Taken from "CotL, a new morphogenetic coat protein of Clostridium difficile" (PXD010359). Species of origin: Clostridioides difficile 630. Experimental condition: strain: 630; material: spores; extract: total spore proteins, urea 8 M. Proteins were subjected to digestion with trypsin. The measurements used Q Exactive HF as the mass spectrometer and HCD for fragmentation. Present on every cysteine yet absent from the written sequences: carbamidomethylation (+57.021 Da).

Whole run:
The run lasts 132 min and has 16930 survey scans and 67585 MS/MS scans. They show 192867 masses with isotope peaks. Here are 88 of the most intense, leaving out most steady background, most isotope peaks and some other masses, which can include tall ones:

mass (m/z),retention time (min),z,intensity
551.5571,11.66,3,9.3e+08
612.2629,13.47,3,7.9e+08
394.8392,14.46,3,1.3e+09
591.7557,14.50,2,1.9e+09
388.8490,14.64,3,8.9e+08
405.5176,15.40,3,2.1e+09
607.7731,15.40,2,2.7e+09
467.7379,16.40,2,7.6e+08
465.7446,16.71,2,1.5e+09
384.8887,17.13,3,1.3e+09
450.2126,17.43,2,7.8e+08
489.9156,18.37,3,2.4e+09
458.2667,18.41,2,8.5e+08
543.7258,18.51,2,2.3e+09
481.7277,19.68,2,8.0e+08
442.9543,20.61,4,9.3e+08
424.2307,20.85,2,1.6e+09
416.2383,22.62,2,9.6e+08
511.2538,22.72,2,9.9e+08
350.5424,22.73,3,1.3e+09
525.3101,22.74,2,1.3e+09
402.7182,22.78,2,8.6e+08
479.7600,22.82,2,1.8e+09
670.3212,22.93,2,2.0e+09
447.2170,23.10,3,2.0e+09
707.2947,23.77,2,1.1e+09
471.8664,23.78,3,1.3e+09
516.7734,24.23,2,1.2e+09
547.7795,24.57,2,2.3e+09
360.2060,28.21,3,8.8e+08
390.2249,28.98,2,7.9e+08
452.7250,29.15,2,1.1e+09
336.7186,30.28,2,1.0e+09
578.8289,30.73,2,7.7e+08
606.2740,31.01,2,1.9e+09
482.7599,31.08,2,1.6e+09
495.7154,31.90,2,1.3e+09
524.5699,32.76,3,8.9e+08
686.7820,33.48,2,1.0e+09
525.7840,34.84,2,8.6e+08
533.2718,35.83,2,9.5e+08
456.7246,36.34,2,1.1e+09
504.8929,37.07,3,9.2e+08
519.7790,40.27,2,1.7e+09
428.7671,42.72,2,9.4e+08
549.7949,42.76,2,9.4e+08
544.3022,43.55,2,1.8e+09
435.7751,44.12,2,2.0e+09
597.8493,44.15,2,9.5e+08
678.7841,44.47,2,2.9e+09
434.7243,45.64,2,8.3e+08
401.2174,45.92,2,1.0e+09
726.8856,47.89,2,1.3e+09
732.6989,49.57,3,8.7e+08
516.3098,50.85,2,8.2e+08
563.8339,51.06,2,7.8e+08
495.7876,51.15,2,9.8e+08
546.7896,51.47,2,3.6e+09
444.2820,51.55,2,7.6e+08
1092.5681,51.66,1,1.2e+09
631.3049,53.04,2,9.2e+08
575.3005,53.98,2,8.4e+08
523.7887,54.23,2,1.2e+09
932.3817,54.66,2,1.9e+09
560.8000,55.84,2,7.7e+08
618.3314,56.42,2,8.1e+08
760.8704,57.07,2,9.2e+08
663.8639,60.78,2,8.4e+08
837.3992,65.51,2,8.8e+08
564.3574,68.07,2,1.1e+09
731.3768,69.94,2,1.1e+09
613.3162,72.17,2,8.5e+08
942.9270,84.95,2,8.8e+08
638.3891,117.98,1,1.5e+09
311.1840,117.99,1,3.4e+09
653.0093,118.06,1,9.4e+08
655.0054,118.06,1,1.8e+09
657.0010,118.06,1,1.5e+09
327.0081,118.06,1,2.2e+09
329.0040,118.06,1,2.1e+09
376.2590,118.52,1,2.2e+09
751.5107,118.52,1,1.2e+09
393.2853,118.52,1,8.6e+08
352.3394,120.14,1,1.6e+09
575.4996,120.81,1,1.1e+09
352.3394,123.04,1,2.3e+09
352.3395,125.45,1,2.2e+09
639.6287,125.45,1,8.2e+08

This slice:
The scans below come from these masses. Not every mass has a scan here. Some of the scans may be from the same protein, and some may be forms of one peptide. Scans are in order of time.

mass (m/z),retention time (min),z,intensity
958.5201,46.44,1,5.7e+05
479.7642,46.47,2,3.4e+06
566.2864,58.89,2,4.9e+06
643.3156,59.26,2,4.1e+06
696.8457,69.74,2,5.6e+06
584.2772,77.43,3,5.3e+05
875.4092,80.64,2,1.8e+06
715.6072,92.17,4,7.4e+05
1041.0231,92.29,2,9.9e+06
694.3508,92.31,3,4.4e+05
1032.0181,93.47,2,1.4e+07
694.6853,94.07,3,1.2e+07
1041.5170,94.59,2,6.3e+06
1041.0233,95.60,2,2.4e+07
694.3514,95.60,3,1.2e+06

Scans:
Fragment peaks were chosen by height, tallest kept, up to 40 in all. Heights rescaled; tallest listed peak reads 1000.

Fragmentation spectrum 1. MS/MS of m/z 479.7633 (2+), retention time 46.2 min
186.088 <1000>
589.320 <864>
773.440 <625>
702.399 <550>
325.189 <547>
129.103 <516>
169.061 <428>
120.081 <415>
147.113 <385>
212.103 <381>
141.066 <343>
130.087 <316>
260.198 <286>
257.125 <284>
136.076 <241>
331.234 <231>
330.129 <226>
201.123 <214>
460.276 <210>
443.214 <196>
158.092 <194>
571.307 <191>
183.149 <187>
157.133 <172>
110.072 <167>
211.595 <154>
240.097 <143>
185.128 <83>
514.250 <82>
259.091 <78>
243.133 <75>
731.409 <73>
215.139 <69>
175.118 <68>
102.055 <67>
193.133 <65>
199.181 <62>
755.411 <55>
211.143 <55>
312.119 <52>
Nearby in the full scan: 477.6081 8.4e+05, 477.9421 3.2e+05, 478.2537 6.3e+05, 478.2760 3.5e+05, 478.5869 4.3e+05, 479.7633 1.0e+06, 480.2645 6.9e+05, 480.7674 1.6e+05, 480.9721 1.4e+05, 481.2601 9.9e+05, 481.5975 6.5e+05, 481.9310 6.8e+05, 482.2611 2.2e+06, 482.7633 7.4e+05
Putative peptide: ANALEEALK [99%]
Source protein: Electron transfer flavoprotein small subunit (etfB1, Q188I4)
Peak labels:
| m/z | ion |
|---|---|
| 147.113 | y1 |
| 260.198 | y2 |
| 331.234 | y3 |
| 460.276 | y4 |
| 589.320 | y5 |
| 702.399 | y6 |
| 773.440 | y7 |
| 186.088 | b2 |
| 257.125 | b3 |
| 129.103 | y1-H2O |
| 130.087 | y1-NH3 |
| 571.307 | y5-H2O |
| 169.061 | b2-NH3 |
| 240.097 | b3-NH3 |
| 158.092 | a2 |
| 157.133 | internal AL-CO |
| 185.128 | internal AL |
| 215.139 | internal LE-CO |
| 243.133 | internal LE |
| 259.091 | internal EE |
| 312.119 | internal EEA-H2O |
| 330.129 | internal EEA |
| 443.214 | internal ALEE |
| 102.055 | E immonium |

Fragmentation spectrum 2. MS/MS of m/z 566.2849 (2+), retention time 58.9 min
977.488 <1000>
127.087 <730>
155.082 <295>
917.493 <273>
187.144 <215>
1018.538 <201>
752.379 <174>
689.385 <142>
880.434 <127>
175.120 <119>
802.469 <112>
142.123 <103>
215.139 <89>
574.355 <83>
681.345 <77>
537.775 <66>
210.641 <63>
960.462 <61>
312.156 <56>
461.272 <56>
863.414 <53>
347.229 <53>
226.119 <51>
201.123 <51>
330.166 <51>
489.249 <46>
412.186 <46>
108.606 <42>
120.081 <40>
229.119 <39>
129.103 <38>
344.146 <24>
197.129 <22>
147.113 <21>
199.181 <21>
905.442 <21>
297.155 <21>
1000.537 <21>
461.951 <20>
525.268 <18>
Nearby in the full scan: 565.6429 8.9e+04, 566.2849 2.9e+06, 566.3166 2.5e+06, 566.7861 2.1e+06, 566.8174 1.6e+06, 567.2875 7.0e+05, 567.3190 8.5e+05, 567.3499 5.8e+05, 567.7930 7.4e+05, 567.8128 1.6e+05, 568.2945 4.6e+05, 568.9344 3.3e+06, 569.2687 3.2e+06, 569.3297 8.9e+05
Putative peptide: GPPQADFMLR [99%]
Source protein: Electron transfer flavoprotein small subunit (etfB1, Q188I4)
Peak labels:
| m/z | ion |
|---|---|
| 175.120 | y1 |
| 681.345 | y5 |
| 752.379 | y6 |
| 880.434 | y7 |
| 977.488 | y8 |
| 489.249 | y8++ |
| 537.775 | y9++ |
| 155.082 | b2 |
| 863.414 | y7-NH3 |
| 960.462 | y8-NH3 |
| 127.087 | a2 |
| 226.119 | internal PQ |
| 297.155 | internal PQA |
| 412.186 | internal PQAD |
| 120.081 | F immonium |

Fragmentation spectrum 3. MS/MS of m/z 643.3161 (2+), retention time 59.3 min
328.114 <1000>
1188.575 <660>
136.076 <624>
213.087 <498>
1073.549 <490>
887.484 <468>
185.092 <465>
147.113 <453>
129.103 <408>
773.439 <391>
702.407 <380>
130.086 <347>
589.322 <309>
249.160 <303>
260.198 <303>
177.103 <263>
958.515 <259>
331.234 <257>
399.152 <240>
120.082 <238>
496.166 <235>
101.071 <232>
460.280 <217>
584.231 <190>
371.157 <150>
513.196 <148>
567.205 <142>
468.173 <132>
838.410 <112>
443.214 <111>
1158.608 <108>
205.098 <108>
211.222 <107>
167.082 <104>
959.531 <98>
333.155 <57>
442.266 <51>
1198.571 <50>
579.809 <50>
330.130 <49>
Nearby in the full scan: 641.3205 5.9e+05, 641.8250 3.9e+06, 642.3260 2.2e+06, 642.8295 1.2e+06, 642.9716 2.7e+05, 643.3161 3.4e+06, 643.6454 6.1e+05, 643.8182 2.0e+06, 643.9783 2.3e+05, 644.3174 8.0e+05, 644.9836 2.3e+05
Against scan 1, the neutral mass is about 327.11 Da heavier. Shared peaks include scan 1's y1, y2, y3, y4, y5, y6 and y7. Moved by the same mass: scan 1's b2 to 513.196 (b5 here), b3 to 584.231 (b6 here).
Putative peptide: PDDANALEEALK [99%]
Source protein: Electron transfer flavoprotein small subunit (etfB1, Q188I4)
Peak labels:
| m/z | ion |
|---|---|
| 147.113 | y1 |
| 260.198 | y2 |
| 331.234 | y3 |
| 460.280 | y4 |
| 589.322 | y5 |
| 702.407 | y6 |
| 773.439 | y7 |
| 887.484 | y8 |
| 958.515 | y9 |
| 1073.549 | y10 |
| 1188.575 | y11 |
| 213.087 | b2 |
| 328.114 | b3 |
| 399.152 | b4 |
| 513.196 | b5 |
| 584.231 | b6 |
| 129.103 | y1-H2O |
| 130.086 | y1-NH3 |
| 442.266 | y4-H2O |
| 496.166 | b5-NH3 |
| 567.205 | b6-NH3 |
| 185.092 | a2 |
| 371.157 | a4 |
| 330.130 | internal EEA |
| 443.214 | internal ALEE |

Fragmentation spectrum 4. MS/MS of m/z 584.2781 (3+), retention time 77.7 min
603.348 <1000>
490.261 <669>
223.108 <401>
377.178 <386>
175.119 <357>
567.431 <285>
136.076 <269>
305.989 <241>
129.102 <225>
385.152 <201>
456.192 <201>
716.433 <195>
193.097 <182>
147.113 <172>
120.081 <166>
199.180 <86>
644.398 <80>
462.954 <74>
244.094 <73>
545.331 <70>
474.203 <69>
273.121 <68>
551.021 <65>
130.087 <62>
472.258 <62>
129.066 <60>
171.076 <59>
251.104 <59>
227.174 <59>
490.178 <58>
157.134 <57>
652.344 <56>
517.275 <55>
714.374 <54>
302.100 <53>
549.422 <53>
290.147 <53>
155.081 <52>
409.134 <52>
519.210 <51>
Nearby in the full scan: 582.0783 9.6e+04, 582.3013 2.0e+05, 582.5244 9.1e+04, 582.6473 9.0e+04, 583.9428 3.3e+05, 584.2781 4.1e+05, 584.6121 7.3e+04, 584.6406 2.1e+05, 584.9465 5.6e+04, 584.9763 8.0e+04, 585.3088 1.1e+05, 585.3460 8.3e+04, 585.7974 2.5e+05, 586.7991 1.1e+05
Putative peptide: ECLAMGADDAILLSDR isolated at M+1 [90%]
Source protein: Electron transfer flavoprotein small subunit (etfB1, Q188I4)
Peak labels:
| m/z | ion |
|---|---|
| 175.119 | y1 |
| 290.147 | y2 |
| 377.178 | y3 |
| 490.261 | y4 |
| 603.348 | y5 |
| 716.433 | y6 |
| 474.203 | b4 |
| 273.121 | y2-NH3 |
| 385.152 | b3-H2O |
| 456.192 | b4-H2O |
| 129.066 | internal GA |
| 244.094 | internal GAD |
| 302.100 | internal ADD |

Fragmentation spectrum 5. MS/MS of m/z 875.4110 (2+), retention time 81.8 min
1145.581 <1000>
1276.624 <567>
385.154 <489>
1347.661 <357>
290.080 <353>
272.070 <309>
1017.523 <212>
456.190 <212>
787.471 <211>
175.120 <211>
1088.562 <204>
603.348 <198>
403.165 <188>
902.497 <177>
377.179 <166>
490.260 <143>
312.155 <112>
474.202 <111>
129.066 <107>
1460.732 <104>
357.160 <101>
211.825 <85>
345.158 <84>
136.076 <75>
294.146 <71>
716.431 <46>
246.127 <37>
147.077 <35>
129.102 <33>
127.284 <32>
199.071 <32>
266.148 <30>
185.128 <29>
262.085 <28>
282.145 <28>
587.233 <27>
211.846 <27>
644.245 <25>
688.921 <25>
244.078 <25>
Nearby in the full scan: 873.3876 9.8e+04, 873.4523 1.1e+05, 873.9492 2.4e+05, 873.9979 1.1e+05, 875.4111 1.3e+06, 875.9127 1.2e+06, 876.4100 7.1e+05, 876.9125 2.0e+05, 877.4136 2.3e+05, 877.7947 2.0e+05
Putative peptide: ECLAMGADDAILLSDR [99%]
Source protein: Electron transfer flavoprotein small subunit (etfB1, Q188I4)
Peak labels:
| m/z | ion |
|---|---|
| 175.120 | y1 |
| 377.179 | y3 |
| 490.260 | y4 |
| 603.348 | y5 |
| 716.431 | y6 |
| 787.471 | y7 |
| 902.497 | y8 |
| 1017.523 | y9 |
| 1088.562 | y10 |
| 1145.581 | y11 |
| 1276.624 | y12 |
| 1347.661 | y13 |
| 1460.732 | y14 |
| 290.080 | b2 |
| 403.165 | b3 |
| 474.202 | b4 |
| 272.070 | b2-H2O |
| 385.154 | b3-H2O |
| 456.190 | b4-H2O |
| 587.233 | b5-H2O |
| 262.085 | a2 |
| 129.066 | internal GA |
| 185.128 | internal LA |
| 345.158 | internal CLA |

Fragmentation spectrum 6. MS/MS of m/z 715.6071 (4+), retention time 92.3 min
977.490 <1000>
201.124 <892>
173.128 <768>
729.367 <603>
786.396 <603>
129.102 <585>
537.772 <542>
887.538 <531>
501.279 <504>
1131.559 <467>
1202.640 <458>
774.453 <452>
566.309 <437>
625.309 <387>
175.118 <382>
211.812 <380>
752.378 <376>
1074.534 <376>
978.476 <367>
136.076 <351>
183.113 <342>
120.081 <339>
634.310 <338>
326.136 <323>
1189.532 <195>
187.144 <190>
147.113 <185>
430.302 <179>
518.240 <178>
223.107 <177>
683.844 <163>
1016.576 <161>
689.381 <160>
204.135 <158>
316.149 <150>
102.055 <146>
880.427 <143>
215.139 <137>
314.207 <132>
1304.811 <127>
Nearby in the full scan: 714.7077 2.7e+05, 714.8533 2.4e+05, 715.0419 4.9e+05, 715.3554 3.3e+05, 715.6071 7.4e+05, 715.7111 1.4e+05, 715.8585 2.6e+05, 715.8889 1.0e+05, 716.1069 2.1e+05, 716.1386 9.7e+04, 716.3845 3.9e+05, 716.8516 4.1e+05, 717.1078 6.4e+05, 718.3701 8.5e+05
Putative peptide: IKDEHDDVTITVITM(+15.99)GPPQADFMLR isolated at M+1 [90%]
Source protein: Electron transfer flavoprotein small subunit (etfB1, Q188I4)
Peak labels:
| m/z | ion |
|---|---|
| 175.118 | y1 |
| 566.309 | y4 |
| 752.378 | y6 |
| 880.427 | y7 |
| 977.490 | y8 |
| 1074.534 | y9 |
| 537.772 | y9++ |
| 1131.559 | y10 |
| 634.310 | b11++ |
| 683.844 | b12++ |
| 518.240 | b9-H2O++ |
| 625.309 | b11-H2O++ |
| 314.207 | internal VTI |
| 316.149 | internal DVT |
| 102.055 | E immonium |
| 120.081 | F immonium |

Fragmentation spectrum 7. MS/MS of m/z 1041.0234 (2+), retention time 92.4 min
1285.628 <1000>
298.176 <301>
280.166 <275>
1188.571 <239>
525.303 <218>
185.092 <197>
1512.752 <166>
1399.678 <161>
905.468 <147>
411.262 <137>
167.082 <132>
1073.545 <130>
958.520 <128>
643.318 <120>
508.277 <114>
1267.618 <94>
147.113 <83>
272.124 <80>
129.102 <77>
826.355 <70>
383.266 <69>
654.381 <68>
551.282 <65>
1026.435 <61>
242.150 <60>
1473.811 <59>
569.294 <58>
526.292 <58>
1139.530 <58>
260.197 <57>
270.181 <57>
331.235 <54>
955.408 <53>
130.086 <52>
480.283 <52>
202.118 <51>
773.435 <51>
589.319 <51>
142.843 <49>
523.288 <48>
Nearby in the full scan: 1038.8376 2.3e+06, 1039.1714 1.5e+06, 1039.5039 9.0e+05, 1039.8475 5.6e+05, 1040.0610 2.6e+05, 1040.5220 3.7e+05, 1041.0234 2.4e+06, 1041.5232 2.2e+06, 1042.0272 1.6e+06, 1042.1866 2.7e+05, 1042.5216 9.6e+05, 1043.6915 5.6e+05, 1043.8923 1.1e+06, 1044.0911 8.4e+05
Against scan 3, the neutral mass is about 795.41 Da heavier. Recurring here: scan 3's y1, y2, y3, y5, y7, y9, y10 and y11.
Putative peptide: DGVPSILNPDDANALEEALK [99%]
Source protein: Electron transfer flavoprotein small subunit (etfB1, Q188I4)
Peak labels:
| m/z | ion |
|---|---|
| 147.113 | y1 |
| 260.197 | y2 |
| 331.235 | y3 |
| 589.319 | y5 |
| 773.435 | y7 |
| 958.520 | y9 |
| 1073.545 | y10 |
| 1188.571 | y11 |
| 1285.628 | y12 |
| 643.318 | y12++ |
| 1399.678 | y13 |
| 1512.752 | y14 |
| 905.468 | y17++ |
| 272.124 | b3 |
| 569.294 | b6 |
| 129.102 | y1-H2O |
| 130.086 | y1-NH3 |
| 1267.618 | y12-H2O |
| 551.282 | b6-H2O |
| 167.082 | internal PS-H2O |
| 185.092 | internal PS |
| 280.166 | internal PSI-H2O |
| 298.176 | internal PSI |
| 411.262 | internal PSIL |
| 525.303 | internal PSILN |

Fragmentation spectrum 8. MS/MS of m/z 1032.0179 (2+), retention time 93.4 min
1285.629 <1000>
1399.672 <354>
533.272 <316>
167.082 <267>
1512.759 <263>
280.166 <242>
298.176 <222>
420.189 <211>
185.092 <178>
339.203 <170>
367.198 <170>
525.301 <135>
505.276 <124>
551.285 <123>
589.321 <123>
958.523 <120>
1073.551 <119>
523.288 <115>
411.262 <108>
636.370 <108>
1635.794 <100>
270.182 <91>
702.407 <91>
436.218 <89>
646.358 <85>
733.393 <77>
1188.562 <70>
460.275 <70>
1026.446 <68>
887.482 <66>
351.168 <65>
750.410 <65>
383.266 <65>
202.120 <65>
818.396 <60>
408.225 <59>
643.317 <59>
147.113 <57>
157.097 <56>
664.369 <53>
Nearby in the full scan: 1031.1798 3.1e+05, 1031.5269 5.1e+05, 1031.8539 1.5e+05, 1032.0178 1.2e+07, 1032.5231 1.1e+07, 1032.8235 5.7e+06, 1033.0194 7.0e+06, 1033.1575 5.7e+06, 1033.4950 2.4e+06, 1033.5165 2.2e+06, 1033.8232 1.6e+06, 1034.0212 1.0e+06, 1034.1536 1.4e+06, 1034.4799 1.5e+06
Against scan 7, the neutral mass is about 18.01 Da lighter. The peaks in common include scan 7's y1, y5, y9, y10, y12, y12++, y13 and y14. Shifted by that mass: scan 7's b6 to 551.285.
Putative peptide: D(-18.01)GVPSILNPDDANALEEALK [80%]; DGVPS(-18.01)ILNPDDANALEEALK [5%]
Too few site-determining ions to place the modification firmly.
Source protein: Electron transfer flavoprotein small subunit (etfB1, Q188I4)
Peak labels for the leading candidate:
| m/z | ion |
|---|---|
| 147.113 | y1 |
| 460.275 | y4 |
| 589.321 | y5 |
| 702.407 | y6 |
| 887.482 | y8 |
| 958.523 | y9 |
| 1073.551 | y10 |
| 1285.629 | y12 |
| 643.317 | y12++ |
| 1399.672 | y13 |
| 1512.759 | y14 |
| 351.168 | b4 |
| 551.285 | b6 |
| 664.369 | b7 |
| 420.189 | b5-H2O |
| 533.272 | b6-H2O |
| 646.358 | b7-H2O |
| 523.288 | a6 |
| 636.370 | a7 |
| 157.097 | internal GV |
| 167.082 | internal PS-H2O |
| 185.092 | internal PS |
| 280.166 | internal PSI-H2O |
| 298.176 | internal PSI |
| 411.262 | internal PSIL |
| 525.301 | internal PSILN |

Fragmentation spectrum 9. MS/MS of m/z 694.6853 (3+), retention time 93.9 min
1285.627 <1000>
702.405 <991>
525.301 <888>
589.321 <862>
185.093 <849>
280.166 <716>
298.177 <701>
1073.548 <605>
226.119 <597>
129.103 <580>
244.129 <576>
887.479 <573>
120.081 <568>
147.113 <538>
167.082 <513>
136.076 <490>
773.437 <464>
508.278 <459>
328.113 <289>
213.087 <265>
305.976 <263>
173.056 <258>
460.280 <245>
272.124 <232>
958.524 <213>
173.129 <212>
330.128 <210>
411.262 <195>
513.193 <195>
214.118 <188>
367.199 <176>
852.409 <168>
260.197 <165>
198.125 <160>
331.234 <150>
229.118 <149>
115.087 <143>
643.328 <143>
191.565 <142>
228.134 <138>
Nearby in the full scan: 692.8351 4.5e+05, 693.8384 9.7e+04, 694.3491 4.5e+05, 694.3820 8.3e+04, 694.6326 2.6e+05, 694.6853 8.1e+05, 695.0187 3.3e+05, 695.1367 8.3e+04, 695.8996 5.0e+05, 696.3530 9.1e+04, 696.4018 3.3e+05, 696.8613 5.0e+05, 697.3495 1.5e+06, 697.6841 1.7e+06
Putative peptide: DGVPSILNPDDANALEEALK isolated at M+1 [98%]
Source protein: Electron transfer flavoprotein small subunit (etfB1, Q188I4)
Peak labels:
| m/z | ion |
|---|---|
| 147.113 | y1 |
| 260.197 | y2 |
| 331.234 | y3 |
| 460.280 | y4 |
| 589.321 | y5 |
| 702.405 | y6 |
| 773.437 | y7 |
| 887.479 | y8 |
| 958.524 | y9 |
| 1073.548 | y10 |
| 1285.627 | y12 |
| 173.056 | b2 |
| 272.124 | b3 |
| 129.103 | y1-H2O |
| 244.129 | a3 |
| 167.082 | internal PS-H2O |
| 185.093 | internal PS |
| 213.087 | internal PD |
| 228.134 | internal LN |
| 280.166 | internal PSI-H2O |
| 298.177 | internal PSI |
| 328.113 | internal PDD |
| 330.128 | internal EEA |
| 411.262 | internal PSIL |
| 513.193 | internal PDDAN |
| 525.301 | internal PSILN |

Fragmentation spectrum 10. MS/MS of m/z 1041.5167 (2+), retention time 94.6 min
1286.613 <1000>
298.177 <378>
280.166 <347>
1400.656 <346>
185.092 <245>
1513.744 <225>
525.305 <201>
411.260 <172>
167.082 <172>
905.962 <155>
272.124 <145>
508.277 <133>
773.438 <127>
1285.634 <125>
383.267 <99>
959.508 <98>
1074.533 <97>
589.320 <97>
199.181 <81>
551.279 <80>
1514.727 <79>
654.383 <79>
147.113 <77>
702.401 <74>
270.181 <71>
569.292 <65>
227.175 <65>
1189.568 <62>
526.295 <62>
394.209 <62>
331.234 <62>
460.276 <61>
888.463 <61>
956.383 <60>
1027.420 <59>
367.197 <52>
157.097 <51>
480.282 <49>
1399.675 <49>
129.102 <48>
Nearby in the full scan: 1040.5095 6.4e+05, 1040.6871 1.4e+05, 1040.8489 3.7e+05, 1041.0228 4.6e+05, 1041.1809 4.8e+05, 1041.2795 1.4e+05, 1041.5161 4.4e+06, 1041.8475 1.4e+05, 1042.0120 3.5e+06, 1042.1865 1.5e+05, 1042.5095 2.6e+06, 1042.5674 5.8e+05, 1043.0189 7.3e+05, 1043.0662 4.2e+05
Compared with scan 7, the neutral mass is about 0.99 Da heavier. The peaks in common include scan 7's b3, b6, y1, y3, y5 and y7. Moved by the same mass: scan 7's y9 to 959.508, y10 to 1074.533, y11 to 1189.568, y12 to 1286.613, y13 to 1400.656.
Putative peptide: DGVPSILNPDDAN(+0.98)ALEEALK [99%]
Source protein: Electron transfer flavoprotein small subunit (etfB1, Q188I4)
Peak labels:
| m/z | ion |
|---|---|
| 147.113 | y1 |
| 331.234 | y3 |
| 460.276 | y4 |
| 589.320 | y5 |
| 702.401 | y6 |
| 773.438 | y7 |
| 888.463 | y8 |
| 959.508 | y9 |
| 1074.533 | y10 |
| 1189.568 | y11 |
| 1286.613 | y12 |
| 1400.656 | y13 |
| 1513.744 | y14 |
| 905.962 | y17++ |
| 272.124 | b3 |
| 569.292 | b6 |
| 129.102 | y1-H2O |
| 551.279 | b6-H2O |
| 157.097 | internal GV |
| 167.082 | internal PS-H2O |
| 185.092 | internal PS |
| 199.181 | internal IL-CO |
| 227.175 | internal IL |
| 280.166 | internal PSI-H2O |
| 298.177 | internal PSI |
| 411.260 | internal PSIL |
| 525.305 | internal PSILN |

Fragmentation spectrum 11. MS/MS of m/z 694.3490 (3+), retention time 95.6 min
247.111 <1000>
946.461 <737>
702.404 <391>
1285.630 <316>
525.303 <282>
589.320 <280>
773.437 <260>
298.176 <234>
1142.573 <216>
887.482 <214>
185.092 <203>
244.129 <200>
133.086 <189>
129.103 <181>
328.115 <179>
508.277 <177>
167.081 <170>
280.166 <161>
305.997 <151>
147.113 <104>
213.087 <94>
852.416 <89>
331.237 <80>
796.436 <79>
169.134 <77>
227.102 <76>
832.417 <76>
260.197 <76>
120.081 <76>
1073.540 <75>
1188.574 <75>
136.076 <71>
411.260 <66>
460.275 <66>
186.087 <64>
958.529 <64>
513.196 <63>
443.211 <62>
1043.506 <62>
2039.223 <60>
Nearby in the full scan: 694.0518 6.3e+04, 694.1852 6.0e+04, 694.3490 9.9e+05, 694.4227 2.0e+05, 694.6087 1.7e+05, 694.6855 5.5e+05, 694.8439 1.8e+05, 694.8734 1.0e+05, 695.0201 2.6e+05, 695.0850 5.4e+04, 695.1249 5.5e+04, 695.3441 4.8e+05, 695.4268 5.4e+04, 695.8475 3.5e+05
Same neutral mass as scan 7, in a different charge state, but 3 min later. The peaks in common include scan 7's y2, y3, y5, y7, y9, y10, y11 and y12.
Putative peptide: DGVPSILNPDDANALEEALK [99%]
Source protein: Electron transfer flavoprotein small subunit (etfB1, Q188I4)
Peak labels:
| m/z | ion |
|---|---|
| 147.113 | y1 |
| 260.197 | y2 |
| 331.237 | y3 |
| 460.275 | y4 |
| 589.320 | y5 |
| 702.404 | y6 |
| 773.437 | y7 |
| 887.482 | y8 |
| 958.529 | y9 |
| 1073.540 | y10 |
| 1188.574 | y11 |
| 1285.630 | y12 |
| 129.103 | y1-H2O |
| 244.129 | a3 |
| 280.166 | internal PSI-H2O |
| 298.176 | internal PSI |
| 328.115 | internal PDD |
| 411.260 | internal PSIL |
| 513.196 | internal PDDAN |
| 525.303 | internal PSILN |

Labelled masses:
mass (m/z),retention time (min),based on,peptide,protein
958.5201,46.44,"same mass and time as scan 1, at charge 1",ANALEEALK,etfB1
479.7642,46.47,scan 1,ANALEEALK,etfB1
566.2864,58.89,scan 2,GPPQADFMLR,etfB1
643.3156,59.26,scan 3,PDDANALEEALK,etfB1
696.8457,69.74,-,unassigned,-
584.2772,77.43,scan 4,ECLAMGADDAILLSDR isolated at M+1,etfB1
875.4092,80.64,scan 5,ECLAMGADDAILLSDR,etfB1
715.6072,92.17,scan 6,IKDEHDDVTITVITM(+15.99)GPPQADFMLR isolated at M+1,etfB1
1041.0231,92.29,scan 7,DGVPSILNPDDANALEEALK,etfB1
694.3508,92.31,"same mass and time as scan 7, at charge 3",DGVPSILNPDDANALEEALK,etfB1
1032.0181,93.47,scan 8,D(-18.01)GVPSILNPDDANALEEALK (site uncertain),etfB1
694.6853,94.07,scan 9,DGVPSILNPDDANALEEALK isolated at M+1,etfB1
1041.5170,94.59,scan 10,DGVPSILNPDDAN(+0.98)ALEEALK,etfB1
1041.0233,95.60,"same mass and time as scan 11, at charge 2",DGVPSILNPDDANALEEALK,etfB1
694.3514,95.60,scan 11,DGVPSILNPDDANALEEALK,etfB1

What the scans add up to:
- Scans 1, 2, 3, 4, 5, 6, 7, 8, 9, 10 and 11: 6 peptides of Electron transfer flavoprotein small subunit (etfB1, Q188I4). These scans cover residues 28-88 of its 261 residues.